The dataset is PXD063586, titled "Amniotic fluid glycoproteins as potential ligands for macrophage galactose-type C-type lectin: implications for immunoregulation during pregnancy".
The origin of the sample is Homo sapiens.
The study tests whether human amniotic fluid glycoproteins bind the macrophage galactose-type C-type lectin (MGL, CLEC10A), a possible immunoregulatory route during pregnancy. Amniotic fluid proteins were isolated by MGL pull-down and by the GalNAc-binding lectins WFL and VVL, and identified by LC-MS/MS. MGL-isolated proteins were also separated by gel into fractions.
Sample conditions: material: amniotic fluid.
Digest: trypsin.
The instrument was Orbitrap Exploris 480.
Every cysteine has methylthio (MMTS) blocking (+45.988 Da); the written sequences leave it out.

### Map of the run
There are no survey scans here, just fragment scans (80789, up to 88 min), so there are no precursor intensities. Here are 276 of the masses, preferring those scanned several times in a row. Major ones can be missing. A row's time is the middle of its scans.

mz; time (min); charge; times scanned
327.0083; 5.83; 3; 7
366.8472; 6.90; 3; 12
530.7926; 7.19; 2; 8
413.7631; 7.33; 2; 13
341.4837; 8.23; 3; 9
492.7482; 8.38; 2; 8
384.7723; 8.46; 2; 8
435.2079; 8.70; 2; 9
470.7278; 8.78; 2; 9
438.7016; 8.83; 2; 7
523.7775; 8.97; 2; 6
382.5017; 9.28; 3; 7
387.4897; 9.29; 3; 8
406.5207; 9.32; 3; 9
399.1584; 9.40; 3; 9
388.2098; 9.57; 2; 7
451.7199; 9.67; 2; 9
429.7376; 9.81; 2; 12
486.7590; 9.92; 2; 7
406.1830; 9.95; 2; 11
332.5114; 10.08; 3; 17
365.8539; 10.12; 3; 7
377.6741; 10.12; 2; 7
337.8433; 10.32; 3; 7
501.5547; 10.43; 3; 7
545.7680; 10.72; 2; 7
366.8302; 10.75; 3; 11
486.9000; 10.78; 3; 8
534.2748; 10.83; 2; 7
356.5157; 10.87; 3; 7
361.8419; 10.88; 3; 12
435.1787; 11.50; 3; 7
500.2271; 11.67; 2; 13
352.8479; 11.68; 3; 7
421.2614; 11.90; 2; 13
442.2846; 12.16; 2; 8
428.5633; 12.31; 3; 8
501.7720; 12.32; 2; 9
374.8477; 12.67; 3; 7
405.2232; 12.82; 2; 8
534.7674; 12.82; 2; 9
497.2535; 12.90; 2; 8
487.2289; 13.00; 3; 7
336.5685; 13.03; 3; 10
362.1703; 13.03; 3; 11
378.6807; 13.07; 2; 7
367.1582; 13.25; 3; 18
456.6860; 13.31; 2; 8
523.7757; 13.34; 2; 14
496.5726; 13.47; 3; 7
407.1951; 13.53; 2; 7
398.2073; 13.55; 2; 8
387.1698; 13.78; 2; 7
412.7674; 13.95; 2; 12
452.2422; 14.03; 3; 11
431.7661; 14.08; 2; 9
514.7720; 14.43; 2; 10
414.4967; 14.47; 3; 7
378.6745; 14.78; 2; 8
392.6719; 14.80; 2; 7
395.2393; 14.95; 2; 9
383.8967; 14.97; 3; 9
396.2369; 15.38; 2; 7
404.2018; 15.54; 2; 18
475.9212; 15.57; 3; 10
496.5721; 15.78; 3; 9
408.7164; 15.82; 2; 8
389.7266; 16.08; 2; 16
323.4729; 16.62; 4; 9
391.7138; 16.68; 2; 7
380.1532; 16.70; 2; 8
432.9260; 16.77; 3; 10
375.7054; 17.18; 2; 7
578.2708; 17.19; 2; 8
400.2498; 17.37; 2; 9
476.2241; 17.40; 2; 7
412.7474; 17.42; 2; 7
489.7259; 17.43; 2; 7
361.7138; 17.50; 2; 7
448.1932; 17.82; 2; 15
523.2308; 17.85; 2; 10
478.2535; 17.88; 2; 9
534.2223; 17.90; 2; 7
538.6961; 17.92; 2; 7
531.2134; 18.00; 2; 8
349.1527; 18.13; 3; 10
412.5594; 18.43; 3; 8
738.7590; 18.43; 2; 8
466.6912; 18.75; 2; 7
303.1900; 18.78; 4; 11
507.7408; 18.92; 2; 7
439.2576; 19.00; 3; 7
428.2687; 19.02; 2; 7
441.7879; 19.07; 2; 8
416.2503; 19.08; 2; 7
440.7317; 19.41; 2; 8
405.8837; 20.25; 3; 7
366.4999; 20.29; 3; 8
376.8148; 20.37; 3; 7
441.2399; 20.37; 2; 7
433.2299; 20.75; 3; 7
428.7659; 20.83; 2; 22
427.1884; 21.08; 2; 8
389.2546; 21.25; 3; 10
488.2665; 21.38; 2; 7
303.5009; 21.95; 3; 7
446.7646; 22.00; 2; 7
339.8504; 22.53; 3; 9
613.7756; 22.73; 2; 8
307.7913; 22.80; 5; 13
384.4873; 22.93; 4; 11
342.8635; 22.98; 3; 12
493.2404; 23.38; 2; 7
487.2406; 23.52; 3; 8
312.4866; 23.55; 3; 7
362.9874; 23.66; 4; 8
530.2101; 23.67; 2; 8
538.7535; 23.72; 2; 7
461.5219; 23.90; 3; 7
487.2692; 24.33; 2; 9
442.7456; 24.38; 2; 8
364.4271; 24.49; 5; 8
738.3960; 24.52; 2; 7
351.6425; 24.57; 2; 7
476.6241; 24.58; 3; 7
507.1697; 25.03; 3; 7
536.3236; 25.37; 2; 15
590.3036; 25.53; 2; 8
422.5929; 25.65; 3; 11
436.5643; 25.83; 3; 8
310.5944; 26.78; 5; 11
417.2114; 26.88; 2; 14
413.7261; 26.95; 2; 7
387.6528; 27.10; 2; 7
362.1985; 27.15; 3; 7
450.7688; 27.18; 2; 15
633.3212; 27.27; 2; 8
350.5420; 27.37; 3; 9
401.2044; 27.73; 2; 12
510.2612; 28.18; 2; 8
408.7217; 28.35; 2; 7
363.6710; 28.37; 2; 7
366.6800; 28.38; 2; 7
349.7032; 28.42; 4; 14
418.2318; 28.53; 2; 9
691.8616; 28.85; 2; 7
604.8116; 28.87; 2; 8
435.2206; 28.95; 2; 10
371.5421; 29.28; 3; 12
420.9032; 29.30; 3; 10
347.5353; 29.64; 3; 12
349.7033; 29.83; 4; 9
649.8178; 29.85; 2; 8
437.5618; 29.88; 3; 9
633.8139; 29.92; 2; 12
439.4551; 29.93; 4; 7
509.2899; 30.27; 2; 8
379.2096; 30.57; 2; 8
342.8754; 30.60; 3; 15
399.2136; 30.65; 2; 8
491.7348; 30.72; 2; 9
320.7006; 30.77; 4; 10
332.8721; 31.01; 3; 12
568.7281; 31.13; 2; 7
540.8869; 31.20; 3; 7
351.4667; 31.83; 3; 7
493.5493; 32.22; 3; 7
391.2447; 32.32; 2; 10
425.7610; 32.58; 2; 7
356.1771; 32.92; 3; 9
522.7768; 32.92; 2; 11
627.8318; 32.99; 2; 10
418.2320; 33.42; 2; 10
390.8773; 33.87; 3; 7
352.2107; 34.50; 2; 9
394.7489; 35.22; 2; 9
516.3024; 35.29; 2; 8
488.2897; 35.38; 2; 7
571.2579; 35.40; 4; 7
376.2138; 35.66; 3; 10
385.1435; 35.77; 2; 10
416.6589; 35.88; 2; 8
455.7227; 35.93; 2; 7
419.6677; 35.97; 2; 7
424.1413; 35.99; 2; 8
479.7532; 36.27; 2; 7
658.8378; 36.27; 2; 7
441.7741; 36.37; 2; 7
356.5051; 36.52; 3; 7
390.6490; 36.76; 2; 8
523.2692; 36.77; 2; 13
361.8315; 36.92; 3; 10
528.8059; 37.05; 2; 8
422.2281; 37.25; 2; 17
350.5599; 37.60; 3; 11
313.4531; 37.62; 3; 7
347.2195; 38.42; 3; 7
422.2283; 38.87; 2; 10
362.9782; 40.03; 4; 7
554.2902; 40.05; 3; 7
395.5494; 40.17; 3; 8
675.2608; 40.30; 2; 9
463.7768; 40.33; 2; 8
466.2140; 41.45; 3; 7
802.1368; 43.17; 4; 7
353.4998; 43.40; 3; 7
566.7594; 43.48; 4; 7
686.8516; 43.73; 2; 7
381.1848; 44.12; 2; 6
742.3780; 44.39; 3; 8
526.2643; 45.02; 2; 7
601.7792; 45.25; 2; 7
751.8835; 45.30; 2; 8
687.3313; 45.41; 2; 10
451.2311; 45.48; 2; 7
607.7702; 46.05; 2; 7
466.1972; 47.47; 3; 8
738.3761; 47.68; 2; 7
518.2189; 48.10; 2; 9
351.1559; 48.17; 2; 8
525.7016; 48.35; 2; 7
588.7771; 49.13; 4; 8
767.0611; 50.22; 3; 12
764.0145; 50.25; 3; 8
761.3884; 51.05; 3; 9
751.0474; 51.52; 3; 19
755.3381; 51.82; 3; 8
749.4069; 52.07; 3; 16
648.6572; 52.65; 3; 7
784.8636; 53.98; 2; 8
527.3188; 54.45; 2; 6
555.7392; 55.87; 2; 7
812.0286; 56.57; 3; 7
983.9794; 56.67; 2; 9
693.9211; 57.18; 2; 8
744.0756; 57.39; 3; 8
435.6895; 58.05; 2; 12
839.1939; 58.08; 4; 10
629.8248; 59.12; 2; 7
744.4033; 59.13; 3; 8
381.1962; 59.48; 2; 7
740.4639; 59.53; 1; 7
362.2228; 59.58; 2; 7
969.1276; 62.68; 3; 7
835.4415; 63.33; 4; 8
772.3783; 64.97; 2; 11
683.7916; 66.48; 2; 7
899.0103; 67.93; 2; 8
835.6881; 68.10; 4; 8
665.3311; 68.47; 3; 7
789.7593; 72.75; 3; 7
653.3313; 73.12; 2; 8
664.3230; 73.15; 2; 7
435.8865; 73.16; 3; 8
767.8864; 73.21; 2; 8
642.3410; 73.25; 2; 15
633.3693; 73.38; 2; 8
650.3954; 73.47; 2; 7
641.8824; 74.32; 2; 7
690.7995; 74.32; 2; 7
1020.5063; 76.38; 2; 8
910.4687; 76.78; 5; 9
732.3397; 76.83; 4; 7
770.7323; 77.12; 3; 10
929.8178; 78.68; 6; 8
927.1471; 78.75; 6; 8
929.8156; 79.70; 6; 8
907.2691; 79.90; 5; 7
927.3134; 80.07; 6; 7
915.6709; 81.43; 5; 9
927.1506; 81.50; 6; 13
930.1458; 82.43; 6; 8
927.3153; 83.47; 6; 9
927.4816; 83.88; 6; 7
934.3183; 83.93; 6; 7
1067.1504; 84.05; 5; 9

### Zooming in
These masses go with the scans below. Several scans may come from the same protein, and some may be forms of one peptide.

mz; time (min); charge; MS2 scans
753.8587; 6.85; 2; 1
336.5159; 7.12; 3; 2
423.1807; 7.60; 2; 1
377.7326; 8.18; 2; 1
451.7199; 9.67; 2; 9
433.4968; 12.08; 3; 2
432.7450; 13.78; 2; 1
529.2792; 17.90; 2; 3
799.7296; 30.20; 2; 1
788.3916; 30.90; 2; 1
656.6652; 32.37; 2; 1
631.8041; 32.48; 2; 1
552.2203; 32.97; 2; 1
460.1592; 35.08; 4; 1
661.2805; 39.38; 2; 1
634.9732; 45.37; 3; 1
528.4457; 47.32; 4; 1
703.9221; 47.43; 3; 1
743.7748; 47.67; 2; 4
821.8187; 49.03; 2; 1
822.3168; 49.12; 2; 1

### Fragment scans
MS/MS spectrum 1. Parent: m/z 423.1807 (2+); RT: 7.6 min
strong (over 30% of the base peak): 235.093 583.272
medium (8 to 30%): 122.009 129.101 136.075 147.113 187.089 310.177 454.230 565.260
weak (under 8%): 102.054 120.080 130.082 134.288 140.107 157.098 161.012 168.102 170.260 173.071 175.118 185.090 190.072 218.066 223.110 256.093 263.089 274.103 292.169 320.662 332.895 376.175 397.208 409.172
Matched peaks:
m/z 102.05: immonium E
m/z 122.01: a1
m/z 129.10: y1-H2O
m/z 136.08: immonium Y
m/z 147.11: y1
m/z 235.09: a2
m/z 256.09: int. EGS-H2O
m/z 263.09: b2
m/z 274.10: int. EGS
m/z 292.17: y2-H2O
m/z 310.18: y2
m/z 397.21: y3
m/z 454.23: y4
m/z 565.26: y5-H2O
m/z 583.27: y5
Matches:
#1 CIEGSYK 99%
Source protein: Attractin (ATRN, O75882)

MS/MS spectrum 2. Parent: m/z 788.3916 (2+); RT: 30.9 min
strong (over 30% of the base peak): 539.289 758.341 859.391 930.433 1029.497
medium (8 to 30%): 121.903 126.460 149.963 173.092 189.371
Matched peaks:
m/z 173.09: b2
m/z 758.34: y6
m/z 859.39: y7
m/z 930.43: y8
m/z 1029.50: y9
Matches:
#1 TAINFVATPDEQNR 90%
Source protein: Attractin (ATRN, O75882)

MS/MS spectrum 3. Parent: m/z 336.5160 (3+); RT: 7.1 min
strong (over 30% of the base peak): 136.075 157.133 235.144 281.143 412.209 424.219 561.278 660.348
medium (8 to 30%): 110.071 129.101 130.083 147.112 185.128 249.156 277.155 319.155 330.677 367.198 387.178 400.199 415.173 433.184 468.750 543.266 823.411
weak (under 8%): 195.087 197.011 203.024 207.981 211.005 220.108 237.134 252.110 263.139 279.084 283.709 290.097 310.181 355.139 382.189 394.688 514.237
Matched peaks:
m/z 110.07: immonium H
m/z 129.10: y1-H2O
m/z 136.08: immonium Y
m/z 147.11: y1
m/z 157.13: a2
m/z 185.13: b2
m/z 195.09: int. HG
m/z 235.14: int. YV-CO
m/z 237.13: int. VH
m/z 252.11: int. HGG
m/z 263.14: int. YV
m/z 277.16: int. LY
m/z 281.14: y5++
m/z 330.68: y6++
m/z 367.20: y3
m/z 400.20: int. YVH
m/z 412.21: y7++
m/z 415.17: int. HGGY
m/z 424.22: y4
m/z 468.75: y8++
m/z 561.28: y5
m/z 660.35: y6
m/z 823.41: y7
Matches:
#1 ALYVHGGYK 99%
Source protein: Attractin (ATRN, O75882)

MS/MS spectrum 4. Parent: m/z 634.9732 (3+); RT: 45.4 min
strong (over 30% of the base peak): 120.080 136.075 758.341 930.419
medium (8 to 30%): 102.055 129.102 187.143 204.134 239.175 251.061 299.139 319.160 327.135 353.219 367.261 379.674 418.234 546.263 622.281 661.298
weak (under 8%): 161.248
Matched peaks:
m/z 102.06: immonium E
m/z 120.08: immonium F
m/z 136.08: immonium Y
m/z 299.14: a2
m/z 327.14: b2
m/z 379.67: y6++
m/z 546.26: y4
m/z 661.30: y5
m/z 758.34: y6
m/z 930.42: y8
Matches:
#1 YYTAINFVATPDEQNR with an M+1 precursor 90%
Source protein: Attractin (ATRN, O75882)

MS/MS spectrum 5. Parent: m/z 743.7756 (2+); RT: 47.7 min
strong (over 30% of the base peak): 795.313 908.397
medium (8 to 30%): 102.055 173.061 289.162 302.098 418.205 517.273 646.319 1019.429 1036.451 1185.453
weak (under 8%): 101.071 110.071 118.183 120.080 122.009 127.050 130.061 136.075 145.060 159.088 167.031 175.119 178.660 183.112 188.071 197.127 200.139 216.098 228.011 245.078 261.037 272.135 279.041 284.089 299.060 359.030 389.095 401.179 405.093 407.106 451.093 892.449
Matched peaks:
m/z 101.07: immonium Q
m/z 102.06: immonium E
m/z 145.06: a2
m/z 175.12: y1
m/z 245.08: int. DE
m/z 272.14: y2-NH3
m/z 284.09: b3-H2O
m/z 289.16: y2
m/z 302.10: b3
m/z 389.10: int. ECQ-H2O
m/z 401.18: y3-NH3
m/z 407.11: int. ECQ
m/z 418.21: y3
m/z 451.09: b4
m/z 517.27: y4
m/z 646.32: y5
m/z 795.31: y6
m/z 908.40: y7
m/z 1019.43: y8-NH3
m/z 1036.45: y8
m/z 1185.45: y9
Matches:
#1 GDECQLCEVENR 99%
Source protein: Attractin (ATRN, O75882)

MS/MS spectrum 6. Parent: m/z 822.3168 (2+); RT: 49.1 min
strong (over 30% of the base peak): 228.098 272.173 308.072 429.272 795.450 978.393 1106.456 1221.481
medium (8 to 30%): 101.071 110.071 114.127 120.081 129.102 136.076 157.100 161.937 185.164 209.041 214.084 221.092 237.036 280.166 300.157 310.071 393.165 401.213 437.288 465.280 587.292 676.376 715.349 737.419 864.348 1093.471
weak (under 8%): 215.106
Matched peaks:
m/z 101.07: immonium Q
m/z 209.04: a2
m/z 237.04: b2
m/z 272.17: y2
m/z 300.16: int. ALD
m/z 308.07: b3
m/z 401.21: y3
m/z 587.29: y4
m/z 715.35: y5
m/z 864.35: y6
m/z 978.39: y7
m/z 1106.46: y8
m/z 1221.48: y9
Matches:
#1 SCALDQNCQWEPR with an M+2 precursor 99%
Source protein: Attractin (ATRN, O75882)

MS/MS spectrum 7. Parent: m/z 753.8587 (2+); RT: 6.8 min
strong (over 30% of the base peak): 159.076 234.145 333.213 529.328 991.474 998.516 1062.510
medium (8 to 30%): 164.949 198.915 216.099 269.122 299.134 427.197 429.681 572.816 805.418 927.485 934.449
Matched peaks:
m/z 159.08: b2
m/z 216.10: b3
m/z 234.15: y2
m/z 299.13: b4-H2O
m/z 333.21: y3
m/z 427.20: b5-H2O
m/z 529.33: y5
m/z 805.42: y7
m/z 934.45: y8
m/z 991.47: y9
m/z 998.52: y10-CH4SO
m/z 1062.51: y10
Matches:
#1 SAGTQAGEEM(ox)PVVSK 99%
Source protein: Attractin (ATRN, O75882)

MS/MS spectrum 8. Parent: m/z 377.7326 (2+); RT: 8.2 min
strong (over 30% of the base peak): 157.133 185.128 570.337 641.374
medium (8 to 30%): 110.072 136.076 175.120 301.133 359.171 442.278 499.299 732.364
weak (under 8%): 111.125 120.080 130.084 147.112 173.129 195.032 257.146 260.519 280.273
Matched peaks:
m/z 157.13: a2
m/z 175.12: y1
m/z 185.13: b2
m/z 442.28: y4
m/z 499.30: y5
m/z 570.34: y6
m/z 641.37: y7
Matches:
#1 LAAGPGIR 99%
Source protein: Attractin (ATRN, O75882)

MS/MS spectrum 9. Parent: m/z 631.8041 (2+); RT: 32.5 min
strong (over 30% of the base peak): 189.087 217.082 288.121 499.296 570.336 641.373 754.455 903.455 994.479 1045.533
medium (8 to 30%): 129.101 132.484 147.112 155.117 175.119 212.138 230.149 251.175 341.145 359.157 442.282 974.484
Matched peaks:
m/z 175.12: y1
m/z 189.09: a2
m/z 217.08: b2
m/z 288.12: b3
m/z 341.15: b4-H2O
m/z 359.16: b4
m/z 442.28: y4
m/z 499.30: y5
m/z 570.34: y6
m/z 641.37: y7
m/z 754.46: y8
m/z 903.46: y9
m/z 974.48: y10
m/z 1045.53: y11
Matches:
#1 SEAACLAAGPGIR with an M+1 precursor 99%
Source protein: Attractin (ATRN, O75882)

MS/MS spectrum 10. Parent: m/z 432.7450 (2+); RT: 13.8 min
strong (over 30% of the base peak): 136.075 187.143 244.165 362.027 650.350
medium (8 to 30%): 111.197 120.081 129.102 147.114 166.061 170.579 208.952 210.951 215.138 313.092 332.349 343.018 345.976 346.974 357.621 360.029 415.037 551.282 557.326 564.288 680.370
Matched peaks:
m/z 129.10: y1-H2O
m/z 136.08: immonium Y
m/z 147.11: y1
m/z 187.14: a2
m/z 215.14: b2
m/z 244.17: y2
m/z 551.28: y5
m/z 650.35: y6
Matches:
#1 LTVYSGPK 65%
Source protein: Integrin alpha-8 (ITGA8, P53708), if the peptide is right

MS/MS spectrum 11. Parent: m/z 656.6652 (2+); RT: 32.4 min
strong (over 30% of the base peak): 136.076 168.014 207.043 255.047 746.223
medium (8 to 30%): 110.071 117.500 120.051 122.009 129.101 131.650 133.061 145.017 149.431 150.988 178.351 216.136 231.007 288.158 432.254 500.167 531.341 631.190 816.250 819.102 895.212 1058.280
Matched peaks:
m/z 110.07: immonium H
m/z 122.01: a1
m/z 136.08: immonium Y
m/z 168.01: y1
m/z 255.05: y2
m/z 631.19: b5
m/z 746.22: b6
m/z 895.21: b7
m/z 1058.28: b8
Matches:
#1 CDQHTDCYSC 99%
Source protein: Attractin (ATRN, O75882)

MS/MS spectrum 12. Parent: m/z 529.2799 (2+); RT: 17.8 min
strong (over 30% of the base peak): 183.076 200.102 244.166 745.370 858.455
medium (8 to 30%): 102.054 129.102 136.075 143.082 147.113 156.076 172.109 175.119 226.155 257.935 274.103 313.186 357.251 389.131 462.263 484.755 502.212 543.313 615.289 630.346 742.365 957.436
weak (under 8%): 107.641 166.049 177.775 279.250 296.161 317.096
Matched peaks:
m/z 129.10: y1-H2O
m/z 147.11: y1
m/z 172.11: a2
m/z 183.08: b2-NH3
m/z 200.10: b2
m/z 226.16: y2-H2O
m/z 244.17: y2
m/z 274.10: int. DSA
m/z 296.16: b3-NH3
m/z 313.19: b3
m/z 357.25: y3
m/z 389.13: int. DSAD
m/z 484.76: y9-H2O++
m/z 543.31: y5
m/z 630.35: y6
m/z 745.37: y7
m/z 858.46: y8
Matches:
#1 AQLDSADIPK 99%
Source protein: Peptidase inhibitor 15 (PI15, O43692)

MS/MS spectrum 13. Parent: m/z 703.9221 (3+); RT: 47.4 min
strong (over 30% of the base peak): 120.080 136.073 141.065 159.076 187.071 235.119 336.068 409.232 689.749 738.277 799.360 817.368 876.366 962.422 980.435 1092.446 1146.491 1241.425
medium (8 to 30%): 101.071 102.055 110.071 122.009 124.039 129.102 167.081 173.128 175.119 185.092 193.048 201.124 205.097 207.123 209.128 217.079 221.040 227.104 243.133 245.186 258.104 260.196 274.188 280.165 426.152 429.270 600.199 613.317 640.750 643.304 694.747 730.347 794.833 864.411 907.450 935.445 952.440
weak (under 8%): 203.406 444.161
Matched peaks:
m/z 102.06: immonium E
m/z 110.07: immonium H
m/z 120.08: immonium F
m/z 159.08: a2
m/z 175.12: y1
m/z 187.07: b2
m/z 193.05: int. AC-CO
m/z 205.10: int. GF
m/z 207.12: int. PH-CO
m/z 221.04: int. AC
m/z 235.12: int. PH
m/z 258.10: b3
m/z 336.07: int. ACD
m/z 409.23: y3
m/z 613.32: y5
m/z 689.75: y11++
m/z 738.28: y12++
m/z 794.83: y13++
m/z 876.37: y7
m/z 1092.45: y9
m/z 1241.43: y10
Matches:
#1 GEACDIPHCTDNCGFPHR 99%
Source protein: Attractin (ATRN, O75882)

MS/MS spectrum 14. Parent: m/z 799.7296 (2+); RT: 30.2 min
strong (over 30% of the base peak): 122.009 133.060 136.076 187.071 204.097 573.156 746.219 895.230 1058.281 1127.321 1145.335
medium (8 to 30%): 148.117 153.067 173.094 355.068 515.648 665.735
Relative to scan 11, the neutral mass is about 286.13 Da heavier. Shared peaks include scan 11's b6, b7 and b8.
Matched peaks:
m/z 122.01: a1
m/z 133.06: y1
m/z 136.08: immonium Y
m/z 187.07: y2-NH3
m/z 204.10: y2
m/z 573.16: b9++
m/z 746.22: b6
m/z 895.23: b7
m/z 1058.28: b8
m/z 1127.32: b9-H2O
m/z 1145.34: b9
Matches:
#1 CDQHTDCYSCTAN 99%
Source protein: Attractin (ATRN, O75882)

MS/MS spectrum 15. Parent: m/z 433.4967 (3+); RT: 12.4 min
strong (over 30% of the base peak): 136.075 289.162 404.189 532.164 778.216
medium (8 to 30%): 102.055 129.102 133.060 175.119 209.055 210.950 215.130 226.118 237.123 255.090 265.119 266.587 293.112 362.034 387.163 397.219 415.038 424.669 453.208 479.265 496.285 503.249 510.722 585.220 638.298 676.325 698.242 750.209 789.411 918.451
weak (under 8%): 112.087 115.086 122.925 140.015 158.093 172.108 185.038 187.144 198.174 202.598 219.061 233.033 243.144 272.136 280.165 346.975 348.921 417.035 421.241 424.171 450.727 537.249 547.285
Matched peaks:
m/z 102.06: a1
m/z 112.09: immonium R-NH3
m/z 158.09: y1-NH3
m/z 175.12: y1
m/z 202.60: y4++
m/z 266.59: b4-H2O++
m/z 272.14: y3-NH3
m/z 289.16: y3
m/z 387.16: y4-NH3
m/z 404.19: y4
m/z 453.21: y8++
m/z 510.72: y9++
m/z 532.16: b4-H2O
m/z 585.22: y10++
m/z 778.22: b6-H2O
Matches:
#1 ECDRPCVN(deam)GGR 99%
Source protein: Attractin (ATRN, O75882)

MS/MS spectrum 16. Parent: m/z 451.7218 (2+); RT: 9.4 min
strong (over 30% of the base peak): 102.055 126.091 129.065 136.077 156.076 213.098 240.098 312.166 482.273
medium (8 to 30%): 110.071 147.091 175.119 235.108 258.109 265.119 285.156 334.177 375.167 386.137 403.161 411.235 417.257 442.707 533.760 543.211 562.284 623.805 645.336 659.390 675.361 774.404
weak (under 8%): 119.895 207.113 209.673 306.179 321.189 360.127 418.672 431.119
Matched peaks:
m/z 102.06: a1
m/z 110.07: immonium H
m/z 136.08: immonium Y
m/z 156.08: y1
m/z 207.11: int. YA-CO
m/z 213.10: y2
m/z 235.11: int. YA
m/z 240.10: b2-H2O
m/z 258.11: b2
m/z 312.17: y3
m/z 334.18: int. YAV
m/z 403.16: b3-H2O
m/z 411.24: y4
m/z 482.27: y5
m/z 645.34: y6
Matches:
#1 EQYAVVGH 99%
Source protein: Attractin (ATRN, O75882)

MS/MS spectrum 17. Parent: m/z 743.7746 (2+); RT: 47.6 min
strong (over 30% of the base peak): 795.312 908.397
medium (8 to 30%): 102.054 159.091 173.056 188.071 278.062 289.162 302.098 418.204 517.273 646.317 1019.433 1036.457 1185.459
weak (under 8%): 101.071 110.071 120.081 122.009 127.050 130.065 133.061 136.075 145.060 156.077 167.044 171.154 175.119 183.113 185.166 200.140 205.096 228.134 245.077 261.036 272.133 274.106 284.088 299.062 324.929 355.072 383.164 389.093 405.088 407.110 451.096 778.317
Same precursor as scan 5 and at about the same time. Shared peaks include that scan's y2, y3, y4, y5, y6, y7, y8 and y9.
Matched peaks:
m/z 101.07: immonium Q
m/z 102.05: immonium E
m/z 145.06: a2
m/z 173.06: b2
m/z 175.12: y1
m/z 245.08: int. DE
m/z 272.13: y2-NH3
m/z 274.11: a3
m/z 278.06: int. CQ
m/z 284.09: b3-H2O
m/z 289.16: y2
m/z 302.10: b3
m/z 418.20: y3
m/z 451.10: b4
m/z 517.27: y4
m/z 646.32: y5
m/z 795.31: y6
m/z 908.40: y7
m/z 1019.43: y8-NH3
m/z 1036.46: y8
m/z 1185.46: y9
Matches:
#1 GDECQLCEVENR 99%
Source protein: Attractin (ATRN, O75882)

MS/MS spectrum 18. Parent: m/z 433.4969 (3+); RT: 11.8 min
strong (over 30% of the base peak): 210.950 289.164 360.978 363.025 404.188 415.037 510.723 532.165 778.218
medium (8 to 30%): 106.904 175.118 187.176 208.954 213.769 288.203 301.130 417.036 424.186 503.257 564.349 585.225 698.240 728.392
Same precursor as scan 15. Shared peaks include scan 15's y1, y3, y4, y9++ and y10++.
Matched peaks:
m/z 175.12: y1
m/z 289.16: y3
m/z 404.19: y4
m/z 503.26: y5
m/z 510.72: y9++
m/z 532.17: b4-H2O
m/z 585.23: y10++
m/z 778.22: b6-H2O
Matches:
#1 ECDRPCVN(deam)GGR 99%
Source protein: Attractin (ATRN, O75882)

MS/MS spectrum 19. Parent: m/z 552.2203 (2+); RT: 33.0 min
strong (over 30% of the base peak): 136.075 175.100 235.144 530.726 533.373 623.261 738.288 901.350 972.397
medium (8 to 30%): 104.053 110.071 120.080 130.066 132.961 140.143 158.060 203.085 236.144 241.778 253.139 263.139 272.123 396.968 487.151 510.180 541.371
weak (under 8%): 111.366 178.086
Matched peaks:
m/z 104.05: immonium M
m/z 136.08: immonium Y
m/z 203.09: b2
m/z 510.18: y4
m/z 623.26: y5
m/z 738.29: y6
m/z 901.35: y7
m/z 972.40: y8
Matches:
#1 MAYDIACDR 99%
Source protein: Attractin (ATRN, O75882)

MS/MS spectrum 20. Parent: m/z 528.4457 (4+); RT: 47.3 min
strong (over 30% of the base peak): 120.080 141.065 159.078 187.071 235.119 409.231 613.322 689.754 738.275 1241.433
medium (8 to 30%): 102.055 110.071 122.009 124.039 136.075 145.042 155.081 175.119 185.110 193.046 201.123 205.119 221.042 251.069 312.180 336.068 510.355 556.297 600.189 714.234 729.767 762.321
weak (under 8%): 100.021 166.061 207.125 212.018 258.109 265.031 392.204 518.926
Matched peaks:
m/z 102.06: immonium E
m/z 110.07: immonium H
m/z 120.08: immonium F
m/z 159.08: a2
m/z 175.12: y1
m/z 187.07: b2
m/z 193.05: int. AC-CO
m/z 205.12: y3++
m/z 207.13: int. PH-CO
m/z 221.04: int. AC
m/z 235.12: int. PH
m/z 258.11: b3
m/z 265.03: int. CD
m/z 312.18: y2
m/z 336.07: int. ACD
m/z 392.20: y3-NH3
m/z 409.23: y3
m/z 556.30: y4
m/z 600.19: int. PHCTD
m/z 613.32: y5
m/z 689.75: y11++
m/z 714.23: int. PHCTDN
m/z 729.77: y12-NH3++
m/z 738.28: y12++
m/z 762.32: y6
m/z 1241.43: y10
Matches:
#1 GEACDIPHCTDNCGFPHR with an M+1 precursor 99%
Source protein: Attractin (ATRN, O75882)

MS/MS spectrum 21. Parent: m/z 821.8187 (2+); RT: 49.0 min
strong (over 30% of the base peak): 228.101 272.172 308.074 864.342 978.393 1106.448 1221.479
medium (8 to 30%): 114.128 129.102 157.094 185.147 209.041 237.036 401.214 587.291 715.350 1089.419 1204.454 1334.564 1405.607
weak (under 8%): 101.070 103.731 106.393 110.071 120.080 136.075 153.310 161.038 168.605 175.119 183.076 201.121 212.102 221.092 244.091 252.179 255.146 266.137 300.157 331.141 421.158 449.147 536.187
Matched peaks:
m/z 101.07: immonium Q
m/z 175.12: y1
m/z 209.04: a2
m/z 237.04: b2
m/z 244.09: int. DQ
m/z 255.15: y2-NH3
m/z 272.17: y2
m/z 300.16: int. ALD
m/z 308.07: b3
m/z 401.21: y3
m/z 421.16: b4
m/z 536.19: b5
m/z 587.29: y4
m/z 715.35: y5
m/z 864.34: y6
m/z 978.39: y7
m/z 1089.42: y8-NH3
m/z 1106.45: y8
m/z 1204.45: y9-NH3
m/z 1221.48: y9
m/z 1334.56: y10
m/z 1405.61: y11
Matches:
#1 SCALDQNCQWEPR with an M+1 precursor 99%
Source protein: Attractin (ATRN, O75882)

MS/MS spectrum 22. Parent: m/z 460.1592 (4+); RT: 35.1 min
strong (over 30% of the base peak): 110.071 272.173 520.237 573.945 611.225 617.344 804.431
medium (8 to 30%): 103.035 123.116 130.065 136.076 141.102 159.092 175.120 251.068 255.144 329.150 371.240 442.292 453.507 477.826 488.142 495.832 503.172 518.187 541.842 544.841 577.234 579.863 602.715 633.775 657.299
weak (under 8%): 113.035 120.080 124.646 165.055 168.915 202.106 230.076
Matched peaks:
m/z 110.07: immonium H
m/z 159.09: immonium W
m/z 175.12: y1
m/z 230.08: int. ND
m/z 255.14: y2-NH3
m/z 272.17: y2
m/z 329.15: y5++
m/z 371.24: y3
m/z 453.51: y10+++
m/z 503.17: y11+++
m/z 518.19: y8++
m/z 520.24: y4
m/z 602.72: y9-NH3++
m/z 611.23: y9++
m/z 657.30: y5
Matches:
#1 TNDCHWCNDHCVPR 99%
Source protein: Attractin (ATRN, O75882)

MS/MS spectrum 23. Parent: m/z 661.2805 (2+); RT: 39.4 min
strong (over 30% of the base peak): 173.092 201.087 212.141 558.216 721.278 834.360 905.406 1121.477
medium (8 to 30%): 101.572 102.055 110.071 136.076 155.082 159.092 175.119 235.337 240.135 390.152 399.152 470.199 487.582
Matched peaks:
m/z 102.06: immonium E
m/z 136.08: immonium Y
m/z 173.09: a2
m/z 175.12: y1
m/z 201.09: b2
m/z 399.15: b4-H2O
m/z 558.22: y4
m/z 721.28: y5
m/z 834.36: y6
m/z 905.41: y7
m/z 1121.48: y9
Matches:
#1 AEDTAIYYCAR 99%

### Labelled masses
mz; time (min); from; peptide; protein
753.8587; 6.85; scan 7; SAGTQAGEEM(ox)PVVSK; ATRN
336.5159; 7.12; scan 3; ALYVHGGYK; ATRN
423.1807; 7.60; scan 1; CIEGSYK; ATRN
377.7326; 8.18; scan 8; LAAGPGIR; ATRN
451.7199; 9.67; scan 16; EQYAVVGH; ATRN
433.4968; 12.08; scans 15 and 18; ECDRPCVN(deam)GGR; ATRN
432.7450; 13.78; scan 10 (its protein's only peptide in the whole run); LTVYSGPK (uncertain); ITGA8, if the peptide is right (rests on one peptide)
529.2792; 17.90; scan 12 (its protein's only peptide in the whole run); AQLDSADIPK; PI15 (rests on one peptide)
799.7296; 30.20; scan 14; CDQHTDCYSCTAN; ATRN
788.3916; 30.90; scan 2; TAINFVATPDEQNR; ATRN
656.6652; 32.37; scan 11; CDQHTDCYSC; ATRN
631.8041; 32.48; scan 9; SEAACLAAGPGIR with an M+1 precursor; ATRN
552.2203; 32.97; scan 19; MAYDIACDR; ATRN
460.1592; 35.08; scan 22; TNDCHWCNDHCVPR; ATRN
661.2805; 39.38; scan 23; AEDTAIYYCAR; -
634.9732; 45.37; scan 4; YYTAINFVATPDEQNR with an M+1 precursor; ATRN
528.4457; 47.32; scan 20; GEACDIPHCTDNCGFPHR with an M+1 precursor; ATRN
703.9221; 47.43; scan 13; GEACDIPHCTDNCGFPHR; ATRN
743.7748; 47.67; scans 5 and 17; GDECQLCEVENR; ATRN
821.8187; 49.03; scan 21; SCALDQNCQWEPR with an M+1 precursor; ATRN
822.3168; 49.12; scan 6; SCALDQNCQWEPR with an M+2 precursor; ATRN

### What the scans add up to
- Scans 1, 2, 3, 4, 5, 6, 7, 8, 9, 11, 13, 14, 15, 16, 17, 18, 19, 20, 21 and 22: 16 peptides of Attractin (ATRN, O75882). These scans cover residues 100-110, 279-296, 440-447, 513-521, 591-599, 653-665, 704-730, 764-776, 1016-1022, 1134-1145, 1176-1191 and 1214-1228 of its 1429 residues.